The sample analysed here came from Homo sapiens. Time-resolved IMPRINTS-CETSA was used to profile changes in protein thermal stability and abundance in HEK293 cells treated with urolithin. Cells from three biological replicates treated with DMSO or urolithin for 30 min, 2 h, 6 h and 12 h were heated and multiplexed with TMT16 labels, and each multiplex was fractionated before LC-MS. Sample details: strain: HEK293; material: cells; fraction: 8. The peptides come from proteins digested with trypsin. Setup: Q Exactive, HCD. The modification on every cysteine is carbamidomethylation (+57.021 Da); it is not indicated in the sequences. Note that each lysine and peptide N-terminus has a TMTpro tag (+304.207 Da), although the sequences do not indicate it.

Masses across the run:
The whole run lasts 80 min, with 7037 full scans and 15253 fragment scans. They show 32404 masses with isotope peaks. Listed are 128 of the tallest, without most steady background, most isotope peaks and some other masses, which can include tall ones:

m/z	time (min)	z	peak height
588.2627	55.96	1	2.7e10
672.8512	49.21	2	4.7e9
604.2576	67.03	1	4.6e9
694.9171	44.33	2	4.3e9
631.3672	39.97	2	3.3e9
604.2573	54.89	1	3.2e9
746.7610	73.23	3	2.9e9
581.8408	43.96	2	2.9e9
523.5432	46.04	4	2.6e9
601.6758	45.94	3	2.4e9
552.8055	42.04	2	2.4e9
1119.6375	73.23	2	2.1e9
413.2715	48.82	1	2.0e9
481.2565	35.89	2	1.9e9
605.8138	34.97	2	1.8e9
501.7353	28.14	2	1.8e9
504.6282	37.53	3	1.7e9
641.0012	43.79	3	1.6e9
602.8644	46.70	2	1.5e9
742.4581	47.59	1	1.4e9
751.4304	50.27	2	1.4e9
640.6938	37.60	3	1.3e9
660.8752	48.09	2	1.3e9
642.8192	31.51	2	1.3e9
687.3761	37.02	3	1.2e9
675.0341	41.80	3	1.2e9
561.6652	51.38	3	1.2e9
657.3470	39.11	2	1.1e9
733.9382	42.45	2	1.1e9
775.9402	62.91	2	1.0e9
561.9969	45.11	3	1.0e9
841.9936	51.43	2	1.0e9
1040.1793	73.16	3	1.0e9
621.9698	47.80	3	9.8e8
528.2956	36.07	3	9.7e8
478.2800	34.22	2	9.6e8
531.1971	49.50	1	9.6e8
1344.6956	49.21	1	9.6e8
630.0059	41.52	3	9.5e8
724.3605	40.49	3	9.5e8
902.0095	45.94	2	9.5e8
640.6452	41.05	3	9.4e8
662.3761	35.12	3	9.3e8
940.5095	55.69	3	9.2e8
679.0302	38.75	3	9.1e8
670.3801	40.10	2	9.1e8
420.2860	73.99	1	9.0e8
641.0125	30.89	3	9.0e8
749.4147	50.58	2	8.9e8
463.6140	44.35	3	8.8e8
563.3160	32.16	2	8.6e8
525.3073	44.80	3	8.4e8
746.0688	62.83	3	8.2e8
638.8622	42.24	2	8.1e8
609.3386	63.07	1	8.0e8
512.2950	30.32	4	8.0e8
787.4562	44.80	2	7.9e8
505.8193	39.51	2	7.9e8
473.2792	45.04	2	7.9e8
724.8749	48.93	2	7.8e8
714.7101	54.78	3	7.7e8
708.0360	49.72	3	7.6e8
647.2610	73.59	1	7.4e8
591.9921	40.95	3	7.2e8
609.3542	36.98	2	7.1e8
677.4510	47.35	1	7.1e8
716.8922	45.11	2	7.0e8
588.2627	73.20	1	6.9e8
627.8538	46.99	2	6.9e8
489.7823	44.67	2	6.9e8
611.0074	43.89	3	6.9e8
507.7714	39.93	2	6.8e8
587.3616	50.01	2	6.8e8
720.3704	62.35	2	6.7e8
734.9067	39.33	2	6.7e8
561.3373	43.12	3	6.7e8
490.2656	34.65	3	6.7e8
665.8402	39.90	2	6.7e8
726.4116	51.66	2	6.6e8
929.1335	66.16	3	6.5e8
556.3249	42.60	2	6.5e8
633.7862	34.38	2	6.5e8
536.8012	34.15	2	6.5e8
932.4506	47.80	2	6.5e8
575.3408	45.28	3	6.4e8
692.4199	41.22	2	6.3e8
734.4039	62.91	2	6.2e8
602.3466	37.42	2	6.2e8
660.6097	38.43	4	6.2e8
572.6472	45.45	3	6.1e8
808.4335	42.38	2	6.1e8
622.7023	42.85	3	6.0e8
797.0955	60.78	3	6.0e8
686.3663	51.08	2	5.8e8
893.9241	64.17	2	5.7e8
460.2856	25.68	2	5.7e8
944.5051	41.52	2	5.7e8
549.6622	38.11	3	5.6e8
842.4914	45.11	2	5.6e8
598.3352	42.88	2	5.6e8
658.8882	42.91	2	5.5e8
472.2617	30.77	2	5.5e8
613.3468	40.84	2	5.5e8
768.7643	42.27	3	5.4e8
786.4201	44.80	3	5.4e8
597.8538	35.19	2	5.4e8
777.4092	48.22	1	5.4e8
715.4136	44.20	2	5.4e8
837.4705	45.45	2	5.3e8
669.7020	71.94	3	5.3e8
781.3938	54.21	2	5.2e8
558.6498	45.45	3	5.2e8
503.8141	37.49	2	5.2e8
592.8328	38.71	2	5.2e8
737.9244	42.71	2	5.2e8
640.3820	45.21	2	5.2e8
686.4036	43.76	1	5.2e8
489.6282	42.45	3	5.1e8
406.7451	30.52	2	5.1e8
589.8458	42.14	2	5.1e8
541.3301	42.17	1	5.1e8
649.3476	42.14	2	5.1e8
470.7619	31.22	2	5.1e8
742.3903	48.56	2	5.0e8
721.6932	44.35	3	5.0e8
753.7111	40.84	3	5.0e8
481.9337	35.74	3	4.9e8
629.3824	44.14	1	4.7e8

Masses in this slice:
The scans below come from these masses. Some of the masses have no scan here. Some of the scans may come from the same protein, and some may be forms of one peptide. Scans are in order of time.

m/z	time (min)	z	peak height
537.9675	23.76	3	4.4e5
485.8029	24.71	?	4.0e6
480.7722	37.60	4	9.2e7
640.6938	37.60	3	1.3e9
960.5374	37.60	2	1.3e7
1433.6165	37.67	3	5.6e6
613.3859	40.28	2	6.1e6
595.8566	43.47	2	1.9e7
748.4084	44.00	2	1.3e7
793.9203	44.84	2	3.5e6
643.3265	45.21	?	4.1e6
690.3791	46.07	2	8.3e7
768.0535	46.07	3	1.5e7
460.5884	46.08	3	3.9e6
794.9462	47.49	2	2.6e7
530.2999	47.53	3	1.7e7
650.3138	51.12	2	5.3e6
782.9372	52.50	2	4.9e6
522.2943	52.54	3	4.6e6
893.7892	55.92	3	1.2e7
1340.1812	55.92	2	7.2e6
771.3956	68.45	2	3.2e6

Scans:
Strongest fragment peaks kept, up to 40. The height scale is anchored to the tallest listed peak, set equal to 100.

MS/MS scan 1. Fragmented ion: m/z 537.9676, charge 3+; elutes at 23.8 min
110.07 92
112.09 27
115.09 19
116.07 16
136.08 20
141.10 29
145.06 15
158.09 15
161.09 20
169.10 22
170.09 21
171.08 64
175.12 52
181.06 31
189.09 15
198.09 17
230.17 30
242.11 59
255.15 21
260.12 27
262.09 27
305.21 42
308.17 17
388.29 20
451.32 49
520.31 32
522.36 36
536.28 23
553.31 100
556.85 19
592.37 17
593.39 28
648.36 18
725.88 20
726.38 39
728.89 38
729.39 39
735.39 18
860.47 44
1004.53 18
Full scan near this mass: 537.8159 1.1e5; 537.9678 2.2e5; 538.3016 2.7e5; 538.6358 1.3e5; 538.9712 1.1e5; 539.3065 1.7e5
Peptide matches:
1) SAGAGSPARPPSPR: 0.90
Source protein: U7 snRNA-associated Sm-like protein LSm11 (LSM11, P83369)
Fragment annotation:
* 112.09 = imm. R-NH3
* 158.09 = y1-NH3
* 175.12 = y1
* 242.11 = int(GSP)
* 255.15 = y2-NH3
* 305.21 = intact tag
* 520.31 = b3
* 536.28 = y5-NH3
* 553.31 = y5
* 648.36 = b5
* 735.39 = b6
* 860.47 = y8-NH3
* 1004.53 = y10-NH3

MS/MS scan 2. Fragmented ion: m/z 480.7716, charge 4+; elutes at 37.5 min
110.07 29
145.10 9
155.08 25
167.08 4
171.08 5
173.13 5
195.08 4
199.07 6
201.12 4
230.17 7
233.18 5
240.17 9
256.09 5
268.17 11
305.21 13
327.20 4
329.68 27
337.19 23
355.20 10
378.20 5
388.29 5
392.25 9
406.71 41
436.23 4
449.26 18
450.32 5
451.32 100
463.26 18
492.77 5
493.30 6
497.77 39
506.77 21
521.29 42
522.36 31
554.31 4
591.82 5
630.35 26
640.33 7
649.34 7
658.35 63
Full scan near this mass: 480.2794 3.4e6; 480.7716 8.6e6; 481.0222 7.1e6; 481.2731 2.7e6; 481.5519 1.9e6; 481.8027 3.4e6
Peptide matches:
1) SEHPGLSIGDTAK: 0.99
Source protein: High mobility group protein B2 (HMGB2, P26583)
Fragment annotation:
* 110.07 = imm. H
* 155.08 = int(PG)
* 173.13 = int(LS-CO)
* 201.12 = int(LS)
* 268.17 = int(PGL)
* 305.21 = intact tag
* 329.68 = b3²⁺
* 355.20 = int(PGLS)
* 378.20 = b4²⁺
* 392.25 = b1
* 406.71 = b5²⁺
* 451.32 = y1
* 463.26 = b6²⁺
* 493.30 = a2
* 497.77 = b7-H2O²⁺
* 506.77 = b7²⁺
* 521.29 = b2
* 522.36 = y2
* 554.31 = b8-H2O²⁺
* 591.82 = b9²⁺
* 630.35 = a3
* 640.33 = b3-H2O
* 649.34 = b10²⁺
* 658.35 = b3

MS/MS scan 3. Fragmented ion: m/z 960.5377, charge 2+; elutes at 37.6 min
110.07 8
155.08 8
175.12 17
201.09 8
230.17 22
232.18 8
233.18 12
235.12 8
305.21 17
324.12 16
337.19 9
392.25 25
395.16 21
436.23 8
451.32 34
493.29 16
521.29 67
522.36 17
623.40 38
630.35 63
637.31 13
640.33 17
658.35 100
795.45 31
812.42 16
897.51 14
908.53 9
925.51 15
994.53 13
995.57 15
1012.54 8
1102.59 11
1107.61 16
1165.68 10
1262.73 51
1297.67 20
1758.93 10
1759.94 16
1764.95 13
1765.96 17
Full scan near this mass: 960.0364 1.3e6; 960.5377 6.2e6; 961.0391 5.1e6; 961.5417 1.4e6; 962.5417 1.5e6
Same neutral mass as scan 2, in a different charge state and at about the same time. The peaks in common include that scan's b1, b2, b3, y1 and y2.
Peptide matches:
1) SEHPGLSIGDTAK: 0.99
Source protein: High mobility group protein B2 (HMGB2, P26583)
Fragment annotation:
* 110.07 = imm. H
* 155.08 = int(PG)
* 235.12 = int(HP)
* 305.21 = intact tag
* 392.25 = b1
* 451.32 = y1
* 493.29 = a2
* 521.29 = b2
* 522.36 = y2
* 623.40 = y3
* 630.35 = a3
* 640.33 = b3-H2O
* 658.35 = b3
* 795.45 = y5
* 812.42 = b5
* 897.51 = a6
* 908.53 = y6
* 925.51 = b6
* 994.53 = b7-H2O
* 995.57 = y7
* 1012.54 = b7
* 1107.61 = b8-H2O
* 1165.68 = y9
* 1262.73 = y10
* 1297.67 = b10

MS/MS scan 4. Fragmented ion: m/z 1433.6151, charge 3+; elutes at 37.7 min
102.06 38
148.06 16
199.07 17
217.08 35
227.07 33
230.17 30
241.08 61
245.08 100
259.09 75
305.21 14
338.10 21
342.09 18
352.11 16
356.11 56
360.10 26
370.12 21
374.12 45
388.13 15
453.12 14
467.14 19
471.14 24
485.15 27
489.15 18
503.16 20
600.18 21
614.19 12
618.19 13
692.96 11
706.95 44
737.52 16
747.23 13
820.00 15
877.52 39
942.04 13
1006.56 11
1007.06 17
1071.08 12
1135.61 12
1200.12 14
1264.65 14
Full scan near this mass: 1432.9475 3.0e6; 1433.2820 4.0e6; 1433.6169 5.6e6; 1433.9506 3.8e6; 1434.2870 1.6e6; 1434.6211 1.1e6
Peptide matches:
1) KKNEPEDEEEEEEEEDEDEEEEDEDEE as its M+2 isotope: 0.90
Source protein: High mobility group protein B2 (HMGB2, P26583)
Fragment annotation:
* 102.06 = imm. E
* 148.06 = y1
* 259.09 = y2-H2O
* 305.21 = intact tag
* 342.09 = int(DED-H2O)
* 360.10 = int(DED)
* 370.12 = int(EEE-H2O)
* 374.12 = y3-H2O
* 388.13 = int(EEE)
* 489.15 = int(EDED)
* 503.16 = y4-H2O
* 618.19 = y5-H2O
* 706.95 = b4²⁺
* 737.52 = b1
* 747.23 = y6-H2O
* 820.00 = b6²⁺
* 877.52 = b7²⁺
* 942.04 = b8²⁺
* 1006.56 = b9²⁺
* 1007.06 = b9²⁺ iso1
* 1071.08 = b10²⁺
* 1135.61 = b11²⁺
* 1200.12 = b12²⁺
* 1264.65 = b13²⁺

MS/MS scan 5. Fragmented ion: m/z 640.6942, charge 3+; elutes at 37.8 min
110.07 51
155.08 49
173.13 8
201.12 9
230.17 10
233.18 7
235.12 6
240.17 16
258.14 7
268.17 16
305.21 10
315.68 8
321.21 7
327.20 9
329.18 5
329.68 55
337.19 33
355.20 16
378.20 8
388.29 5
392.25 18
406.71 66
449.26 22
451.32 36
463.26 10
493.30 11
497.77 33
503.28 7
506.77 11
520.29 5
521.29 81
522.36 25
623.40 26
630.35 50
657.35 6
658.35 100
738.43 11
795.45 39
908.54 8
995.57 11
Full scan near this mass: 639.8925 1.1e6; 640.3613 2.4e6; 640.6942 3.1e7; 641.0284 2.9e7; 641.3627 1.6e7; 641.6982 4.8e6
Same neutral mass as scan 3, in a different charge state and at about the same time. Recurring here: that scan's b2, b3, y1, y2, y3, y5, y6 and y7.
Peptide matches:
1) SEHPGLSIGDTAK: 0.99
Source protein: High mobility group protein B2 (HMGB2, P26583)
Fragment annotation:
* 110.07 = imm. H
* 155.08 = int(PG)
* 173.13 = int(LS-CO)
* 201.12 = int(LS)
* 235.12 = int(HP)
* 258.14 = int(GLS)
* 268.17 = int(PGL)
* 305.21 = intact tag
* 329.68 = b3²⁺
* 355.20 = int(PGLS)
* 378.20 = b4²⁺
* 392.25 = b1
* 406.71 = b5²⁺
* 451.32 = y1
* 463.26 = b6²⁺
* 493.30 = a2
* 497.77 = b7-H2O²⁺
* 503.28 = b2-H2O
* 506.77 = b7²⁺
* 521.29 = b2
* 522.36 = y2
* 623.40 = y3
* 630.35 = a3
* 658.35 = b3
* 738.43 = y4
* 795.45 = y5
* 908.54 = y6
* 995.57 = y7

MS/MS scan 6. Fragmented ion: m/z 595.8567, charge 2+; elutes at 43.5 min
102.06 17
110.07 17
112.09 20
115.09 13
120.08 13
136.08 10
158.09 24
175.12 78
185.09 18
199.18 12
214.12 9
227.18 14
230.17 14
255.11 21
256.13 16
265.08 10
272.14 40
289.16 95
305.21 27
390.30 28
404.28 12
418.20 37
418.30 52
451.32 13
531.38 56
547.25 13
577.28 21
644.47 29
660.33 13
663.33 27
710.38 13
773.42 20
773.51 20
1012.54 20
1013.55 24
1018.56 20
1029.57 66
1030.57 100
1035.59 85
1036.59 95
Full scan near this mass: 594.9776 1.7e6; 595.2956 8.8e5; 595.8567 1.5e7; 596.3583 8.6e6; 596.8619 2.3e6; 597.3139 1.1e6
Peptide matches:
1) ILIEENR: 0.99
Source protein: Multifunctional procollagen lysine hydroxylase and glycosyltransferase LH3 (PLOD3, O60568)
Fragment annotation:
* 102.06 = imm. E
* 112.09 = imm. R-NH3
* 158.09 = y1-NH3
* 175.12 = y1
* 199.18 = int(LI-CO)
* 227.18 = int(LI)
* 272.14 = y2-NH3
* 289.16 = y2
* 305.21 = intact tag
* 390.30 = a1
* 418.20 = y3
* 418.30 = b1
* 531.38 = b2
* 547.25 = y4
* 644.47 = b3
* 660.33 = y5
* 773.42 = y6
* 773.51 = b4

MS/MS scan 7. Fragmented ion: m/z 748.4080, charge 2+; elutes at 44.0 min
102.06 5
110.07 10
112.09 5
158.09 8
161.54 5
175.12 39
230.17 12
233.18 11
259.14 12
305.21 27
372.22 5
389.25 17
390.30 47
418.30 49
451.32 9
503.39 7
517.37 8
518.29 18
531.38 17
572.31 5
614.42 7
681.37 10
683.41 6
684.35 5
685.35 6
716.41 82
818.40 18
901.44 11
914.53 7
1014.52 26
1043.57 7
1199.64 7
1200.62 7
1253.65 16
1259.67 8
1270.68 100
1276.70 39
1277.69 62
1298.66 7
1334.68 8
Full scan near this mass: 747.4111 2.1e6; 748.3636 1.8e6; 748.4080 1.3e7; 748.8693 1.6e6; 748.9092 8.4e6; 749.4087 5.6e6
Peptide matches:
1) ILM(ox)GNEELTR: 0.99
Source protein: THO complex subunit 1 (THOC1, Q96FV9)
Fragment annotation:
* 102.06 = imm. E
* 112.09 = imm. R-NH3
* 158.09 = y1-NH3
* 175.12 = y1
* 259.14 = y2-NH3
* 305.21 = intact tag
* 372.22 = y3-NH3
* 389.25 = y3
* 390.30 = a1
* 418.30 = b1
* 503.39 = a2
* 518.29 = y4
* 531.38 = b2
* 614.42 = b3-CH4SO
* 716.41 = p-CH4SO²⁺
* 818.40 = y7
* 901.44 = y8-CH4SO
* 914.53 = b6-CH4SO
* 1014.52 = y9-CH4SO
* 1043.57 = b7-CH4SO

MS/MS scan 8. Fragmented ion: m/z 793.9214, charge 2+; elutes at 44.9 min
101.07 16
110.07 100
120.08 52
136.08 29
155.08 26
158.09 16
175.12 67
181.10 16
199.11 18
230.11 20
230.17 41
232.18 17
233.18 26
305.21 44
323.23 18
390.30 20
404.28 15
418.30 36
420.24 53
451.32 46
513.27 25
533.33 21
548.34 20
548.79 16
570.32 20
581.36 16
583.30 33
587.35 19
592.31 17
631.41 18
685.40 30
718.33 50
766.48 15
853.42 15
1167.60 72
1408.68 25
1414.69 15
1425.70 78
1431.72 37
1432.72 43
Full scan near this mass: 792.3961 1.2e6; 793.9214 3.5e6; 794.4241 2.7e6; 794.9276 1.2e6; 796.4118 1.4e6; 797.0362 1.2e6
Peptide matches:
1) DASSSTFPTLTR: 0.90
Source protein: Fanconi anemia group D2 protein (FANCD2, Q9BXW9)
Fragment annotation:
* 120.08 = imm. F
* 158.09 = y1-NH3
* 175.12 = y1
* 305.21 = intact tag
* 420.24 = b1
* 548.79 = y10²⁺
* 570.32 = y5-NH3
* 587.35 = y5
* 853.42 = b6
* 1167.60 = y11

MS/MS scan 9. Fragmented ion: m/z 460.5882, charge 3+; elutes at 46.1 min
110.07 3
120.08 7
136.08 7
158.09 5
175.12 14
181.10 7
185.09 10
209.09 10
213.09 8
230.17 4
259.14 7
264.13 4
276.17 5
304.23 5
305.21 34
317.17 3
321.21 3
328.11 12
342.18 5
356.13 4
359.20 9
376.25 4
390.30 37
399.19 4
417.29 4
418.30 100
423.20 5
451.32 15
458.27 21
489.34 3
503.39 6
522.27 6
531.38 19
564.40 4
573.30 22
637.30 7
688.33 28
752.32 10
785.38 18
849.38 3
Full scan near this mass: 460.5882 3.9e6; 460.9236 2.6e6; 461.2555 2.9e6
Peptide matches:
1) LIPDDVM(ox)TR: 0.99
Source protein: GTP:AMP phosphotransferase AK3, mitochondrial (AK3, Q9UIJ7)
Fragment annotation:
* 158.09 = y1-NH3
* 175.12 = y1
* 185.09 = int(PD-CO)
* 213.09 = int(PD)
* 259.14 = y2-NH3
* 276.17 = y2
* 305.21 = intact tag
* 328.11 = int(PDD)
* 359.20 = y3-CH4SO
* 390.30 = a1
* 418.30 = b1
* 423.20 = y3
* 458.27 = y4-CH4SO
* 503.39 = a2
* 522.27 = y4
* 531.38 = b2
* 573.30 = y5-CH4SO
* 637.30 = y5
* 688.33 = y6-CH4SO
* 752.32 = y6
* 785.38 = y7-CH4SO
* 849.38 = y7

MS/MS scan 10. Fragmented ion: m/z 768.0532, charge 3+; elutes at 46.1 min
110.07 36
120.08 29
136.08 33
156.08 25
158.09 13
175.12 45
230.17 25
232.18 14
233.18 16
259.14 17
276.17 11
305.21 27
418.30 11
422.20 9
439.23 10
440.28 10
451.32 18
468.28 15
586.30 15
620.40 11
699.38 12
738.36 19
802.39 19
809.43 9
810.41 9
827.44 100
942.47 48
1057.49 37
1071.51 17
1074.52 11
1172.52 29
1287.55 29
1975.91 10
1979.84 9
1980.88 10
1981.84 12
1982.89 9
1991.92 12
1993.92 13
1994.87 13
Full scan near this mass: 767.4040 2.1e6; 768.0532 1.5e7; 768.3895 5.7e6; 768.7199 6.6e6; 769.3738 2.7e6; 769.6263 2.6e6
Peptide matches:
1) YKDDDDDQLFYTR: 0.99
Source protein: Multifunctional procollagen lysine hydroxylase and glycosyltransferase LH3 (PLOD3, O60568)
Fragment annotation:
* 120.08 = imm. F
* 136.08 = imm. Y
* 158.09 = y1-NH3
* 175.12 = y1
* 259.14 = y2-NH3
* 276.17 = y2
* 305.21 = intact tag
* 422.20 = y3-NH3
* 439.23 = y3
* 440.28 = a1
* 468.28 = b1
* 586.30 = y4
* 699.38 = y5
* 738.36 = b7²⁺
* 802.39 = b8²⁺
* 809.43 = y6-H2O
* 810.41 = y6-NH3
* 827.44 = y6
* 942.47 = y7
* 1057.49 = y8
* 1172.52 = y9
* 1287.55 = y10

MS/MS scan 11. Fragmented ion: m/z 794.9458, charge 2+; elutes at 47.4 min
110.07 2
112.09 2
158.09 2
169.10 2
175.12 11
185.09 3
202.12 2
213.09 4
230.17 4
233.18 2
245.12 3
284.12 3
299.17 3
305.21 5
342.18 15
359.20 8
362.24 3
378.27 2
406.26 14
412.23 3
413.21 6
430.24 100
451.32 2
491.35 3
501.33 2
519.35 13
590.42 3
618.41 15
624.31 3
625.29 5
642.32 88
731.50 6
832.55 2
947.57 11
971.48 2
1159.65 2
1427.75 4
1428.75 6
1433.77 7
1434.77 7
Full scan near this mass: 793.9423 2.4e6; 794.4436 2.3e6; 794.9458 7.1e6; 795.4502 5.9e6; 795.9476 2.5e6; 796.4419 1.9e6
Peptide matches:
1) TLVLTDPDAPSR: 0.99
Source protein: Phosphatidylethanolamine-binding protein 1 (PEBP1, P30086)
Fragment annotation:
* 112.09 = imm. R-NH3
* 158.09 = y1-NH3
* 169.10 = int(AP)
* 175.12 = y1
* 185.09 = int(PS)
* 213.09 = int(DP)
* 245.12 = y2-NH3
* 284.12 = int(PDA)
* 305.21 = intact tag
* 342.18 = y3-NH3
* 359.20 = y3
* 378.27 = a1
* 406.26 = b1
* 412.23 = y4-H2O
* 413.21 = y4-NH3
* 430.24 = y4
* 491.35 = a2
* 501.33 = b2-H2O
* 519.35 = b2
* 590.42 = a3
* 618.41 = b3
* 624.31 = y6-H2O
* 625.29 = y6-NH3
* 642.32 = y6
* 731.50 = b4
* 832.55 = b5
* 947.57 = b6
* 971.48 = y9
* 1159.65 = b8

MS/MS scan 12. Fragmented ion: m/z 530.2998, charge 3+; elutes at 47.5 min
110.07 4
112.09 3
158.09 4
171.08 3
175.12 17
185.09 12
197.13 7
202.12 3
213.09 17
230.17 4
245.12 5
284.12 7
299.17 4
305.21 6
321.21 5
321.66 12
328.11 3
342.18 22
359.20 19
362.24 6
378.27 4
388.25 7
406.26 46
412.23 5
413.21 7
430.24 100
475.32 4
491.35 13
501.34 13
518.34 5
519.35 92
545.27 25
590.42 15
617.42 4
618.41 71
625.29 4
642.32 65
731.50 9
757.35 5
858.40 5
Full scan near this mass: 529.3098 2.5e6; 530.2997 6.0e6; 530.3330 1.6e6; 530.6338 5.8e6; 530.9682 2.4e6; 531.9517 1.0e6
The same neutral mass as scan 11, at another charge and at about the same time. Recurring here: that scan's b1, b2, b3, b4, y1, y3, y4 and y6.
Peptide matches:
1) TLVLTDPDAPSR: 0.99
Source protein: Phosphatidylethanolamine-binding protein 1 (PEBP1, P30086)
Fragment annotation:
* 112.09 = imm. R-NH3
* 158.09 = y1-NH3
* 175.12 = y1
* 185.09 = int(PS)
* 213.09 = int(DP)
* 245.12 = y2-NH3
* 284.12 = int(PDA)
* 305.21 = intact tag
* 321.66 = y6²⁺
* 328.11 = int(DPD)
* 342.18 = y3-NH3
* 359.20 = y3
* 378.27 = a1
* 406.26 = b1
* 412.23 = y4-H2O
* 413.21 = y4-NH3
* 430.24 = y4
* 491.35 = a2
* 501.34 = b2-H2O
* 519.35 = b2
* 545.27 = y5
* 590.42 = a3
* 618.41 = b3
* 625.29 = y6-NH3
* 642.32 = y6
* 731.50 = b4
* 757.35 = y7
* 858.40 = y8

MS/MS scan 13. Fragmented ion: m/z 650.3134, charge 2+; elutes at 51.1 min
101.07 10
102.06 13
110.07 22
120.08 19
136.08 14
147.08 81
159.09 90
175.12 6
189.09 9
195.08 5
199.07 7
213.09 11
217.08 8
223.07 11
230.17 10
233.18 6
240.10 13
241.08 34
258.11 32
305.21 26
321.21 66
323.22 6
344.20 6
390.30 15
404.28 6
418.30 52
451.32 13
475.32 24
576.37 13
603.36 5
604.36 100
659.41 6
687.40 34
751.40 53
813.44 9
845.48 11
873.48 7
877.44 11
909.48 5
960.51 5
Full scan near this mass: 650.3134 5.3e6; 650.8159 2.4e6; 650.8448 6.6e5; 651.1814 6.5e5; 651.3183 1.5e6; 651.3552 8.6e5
Peptide matches:
1) LGEM(ox)WSEQ: 0.98
Source protein: High mobility group protein B2 (HMGB2, P26583)
Fragment annotation:
* 101.07 = imm. Q
* 102.06 = imm. E
* 147.08 = y1
* 159.09 = imm. W
* 189.09 = int(SE-CO)
* 199.07 = int(SE-H2O)
* 217.08 = int(SE)
* 258.11 = y2-H2O
* 305.21 = intact tag
* 390.30 = a1
* 418.30 = b1
* 475.32 = b2
* 576.37 = a3
* 604.36 = b3
* 687.40 = b4-CH4SO
* 751.40 = b4
* 873.48 = b5-CH4SO
* 960.51 = b6-CH4SO

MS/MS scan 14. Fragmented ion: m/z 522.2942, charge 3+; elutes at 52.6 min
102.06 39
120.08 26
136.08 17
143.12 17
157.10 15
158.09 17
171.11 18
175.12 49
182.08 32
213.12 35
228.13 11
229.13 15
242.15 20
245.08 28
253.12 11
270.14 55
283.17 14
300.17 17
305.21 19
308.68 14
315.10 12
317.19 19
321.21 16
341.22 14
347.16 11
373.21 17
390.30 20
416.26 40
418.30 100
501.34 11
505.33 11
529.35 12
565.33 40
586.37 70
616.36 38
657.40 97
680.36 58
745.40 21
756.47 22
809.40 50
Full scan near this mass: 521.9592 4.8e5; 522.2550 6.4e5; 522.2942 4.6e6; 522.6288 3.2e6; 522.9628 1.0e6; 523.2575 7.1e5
Peptide matches:
1) LM(ox)DEVAGIVAAR: 0.99
Source protein: Cytosolic acyl coenzyme A thioester hydrolase (ACOT7, O00154)
Fragment annotation:
* 102.06 = imm. E
* 143.12 = int(VA-CO)
* 158.09 = y1-NH3
* 171.11 = int(VA)
* 175.12 = y1
* 228.13 = int(VAG)
* 229.13 = y2-NH3
* 242.15 = int(AGI)
* 245.08 = int(DE)
* 300.17 = y3-NH3
* 305.21 = intact tag
* 317.19 = y3
* 341.22 = int(VAGI)
* 390.30 = a1
* 416.26 = y4
* 418.30 = b1
* 501.34 = b2-CH4SO
* 529.35 = y5
* 565.33 = b2
* 586.37 = y6
* 616.36 = b3-CH4SO
* 657.40 = y7
* 680.36 = b3
* 745.40 = b4-CH4SO
* 756.47 = y8
* 809.40 = b4

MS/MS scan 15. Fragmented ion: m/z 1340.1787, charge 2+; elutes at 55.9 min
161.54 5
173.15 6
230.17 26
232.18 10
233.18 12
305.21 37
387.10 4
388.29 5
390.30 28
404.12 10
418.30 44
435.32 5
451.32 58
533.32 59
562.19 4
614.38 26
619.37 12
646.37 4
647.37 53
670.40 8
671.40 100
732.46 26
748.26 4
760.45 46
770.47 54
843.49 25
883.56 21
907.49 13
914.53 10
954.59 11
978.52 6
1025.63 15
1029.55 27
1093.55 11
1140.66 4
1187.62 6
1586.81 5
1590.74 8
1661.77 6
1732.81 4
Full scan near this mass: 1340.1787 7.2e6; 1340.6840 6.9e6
Peptide matches:
1) IDNLM(ox)ADGTCQDAAIVGYK: 0.99
Source protein: Profilin-1 (PFN1, P07737)
Fragment annotation:
* 305.21 = intact tag
* 390.30 = a1
* 404.12 = int(CQD)
* 418.30 = b1
* 451.32 = y1
* 533.32 = b2
* 614.38 = y2
* 619.37 = a3
* 647.37 = b3
* 671.40 = y3
* 732.46 = a4
* 760.45 = b4
* 770.47 = y4
* 843.49 = b5-CH4SO
* 883.56 = y5
* 907.49 = b5
* 914.53 = b6-CH4SO
* 954.59 = y6
* 978.52 = b6
* 1025.63 = y7
* 1029.55 = b7-CH4SO
* 1093.55 = b7
* 1140.66 = y8
* 1187.62 = b9-CH4SO
* 1586.81 = y12
* 1590.74 = b12-CH4SO
* 1661.77 = b13-CH4SO
* 1732.81 = b14-CH4SO

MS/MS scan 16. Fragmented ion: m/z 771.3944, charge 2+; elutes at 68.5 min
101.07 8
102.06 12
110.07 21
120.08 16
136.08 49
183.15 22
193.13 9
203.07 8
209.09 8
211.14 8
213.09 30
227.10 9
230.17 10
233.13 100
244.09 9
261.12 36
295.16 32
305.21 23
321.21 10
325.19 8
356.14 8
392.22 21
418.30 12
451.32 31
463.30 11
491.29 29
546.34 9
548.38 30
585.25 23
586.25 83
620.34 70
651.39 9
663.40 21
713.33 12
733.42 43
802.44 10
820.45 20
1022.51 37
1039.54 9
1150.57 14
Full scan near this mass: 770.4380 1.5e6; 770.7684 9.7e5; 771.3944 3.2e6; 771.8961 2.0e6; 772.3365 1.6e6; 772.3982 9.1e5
Peptide matches:
1) WELSSDQPYL: 0.99
Source protein: NADH dehydrogenase [ubiquinone] 1 alpha subcomplex subunit 7 (NDUFA7, O95182)
Fragment annotation:
* 101.07 = imm. Q
* 102.06 = imm. E
* 136.08 = imm. Y
* 295.16 = y2
* 305.21 = intact tag
* 392.22 = y3
* 463.30 = a1
* 491.29 = b1
* 620.34 = b2
* 733.42 = b3
* 802.44 = b4-H2O
* 820.45 = b4
* 1022.51 = b6
* 1150.57 = b7

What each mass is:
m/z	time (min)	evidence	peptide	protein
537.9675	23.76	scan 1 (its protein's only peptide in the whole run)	SAGAGSPARPPSPR	LSM11 (rests on one peptide)
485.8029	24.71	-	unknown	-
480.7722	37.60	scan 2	SEHPGLSIGDTAK	HMGB2
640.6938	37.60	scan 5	SEHPGLSIGDTAK	HMGB2
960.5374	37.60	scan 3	SEHPGLSIGDTAK	HMGB2
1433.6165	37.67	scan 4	KKNEPEDEEEEEEEEDEDEEEEDEDEE as its M+2 isotope	HMGB2
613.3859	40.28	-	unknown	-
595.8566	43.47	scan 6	ILIEENR	PLOD3
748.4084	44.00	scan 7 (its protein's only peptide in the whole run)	ILM(ox)GNEELTR	THOC1 (rests on one peptide)
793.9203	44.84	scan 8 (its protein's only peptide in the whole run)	DASSSTFPTLTR	FANCD2 (rests on one peptide)
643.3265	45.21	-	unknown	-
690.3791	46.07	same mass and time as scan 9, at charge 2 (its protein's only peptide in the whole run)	LIPDDVM(ox)TR	AK3 (rests on one peptide)
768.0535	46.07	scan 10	YKDDDDDQLFYTR	PLOD3
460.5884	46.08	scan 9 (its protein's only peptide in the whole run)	LIPDDVM(ox)TR	AK3 (rests on one peptide)
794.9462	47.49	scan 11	TLVLTDPDAPSR	PEBP1
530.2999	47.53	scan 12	TLVLTDPDAPSR	PEBP1
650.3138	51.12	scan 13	LGEM(ox)WSEQ	HMGB2
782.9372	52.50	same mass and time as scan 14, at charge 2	LM(ox)DEVAGIVAAR	ACOT7
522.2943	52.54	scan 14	LM(ox)DEVAGIVAAR	ACOT7
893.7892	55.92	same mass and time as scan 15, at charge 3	IDNLM(ox)ADGTCQDAAIVGYK	PFN1
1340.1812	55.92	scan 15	IDNLM(ox)ADGTCQDAAIVGYK	PFN1
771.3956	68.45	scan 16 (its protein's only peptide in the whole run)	WELSSDQPYL	NDUFA7 (rests on one peptide)

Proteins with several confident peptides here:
- Scans 2, 3, 4, 5 and 13: 3 peptides of High mobility group protein B2 (HMGB2, P26583). These scans cover residues 115-127, 129-136 and 183-209 of its 209 residues.
- Scans 6 and 10: 2 peptides of Multifunctional procollagen lysine hydroxylase and glycosyltransferase LH3 (PLOD3, O60568). These scans cover residues 185-197 and 405-411 of its 738 residues.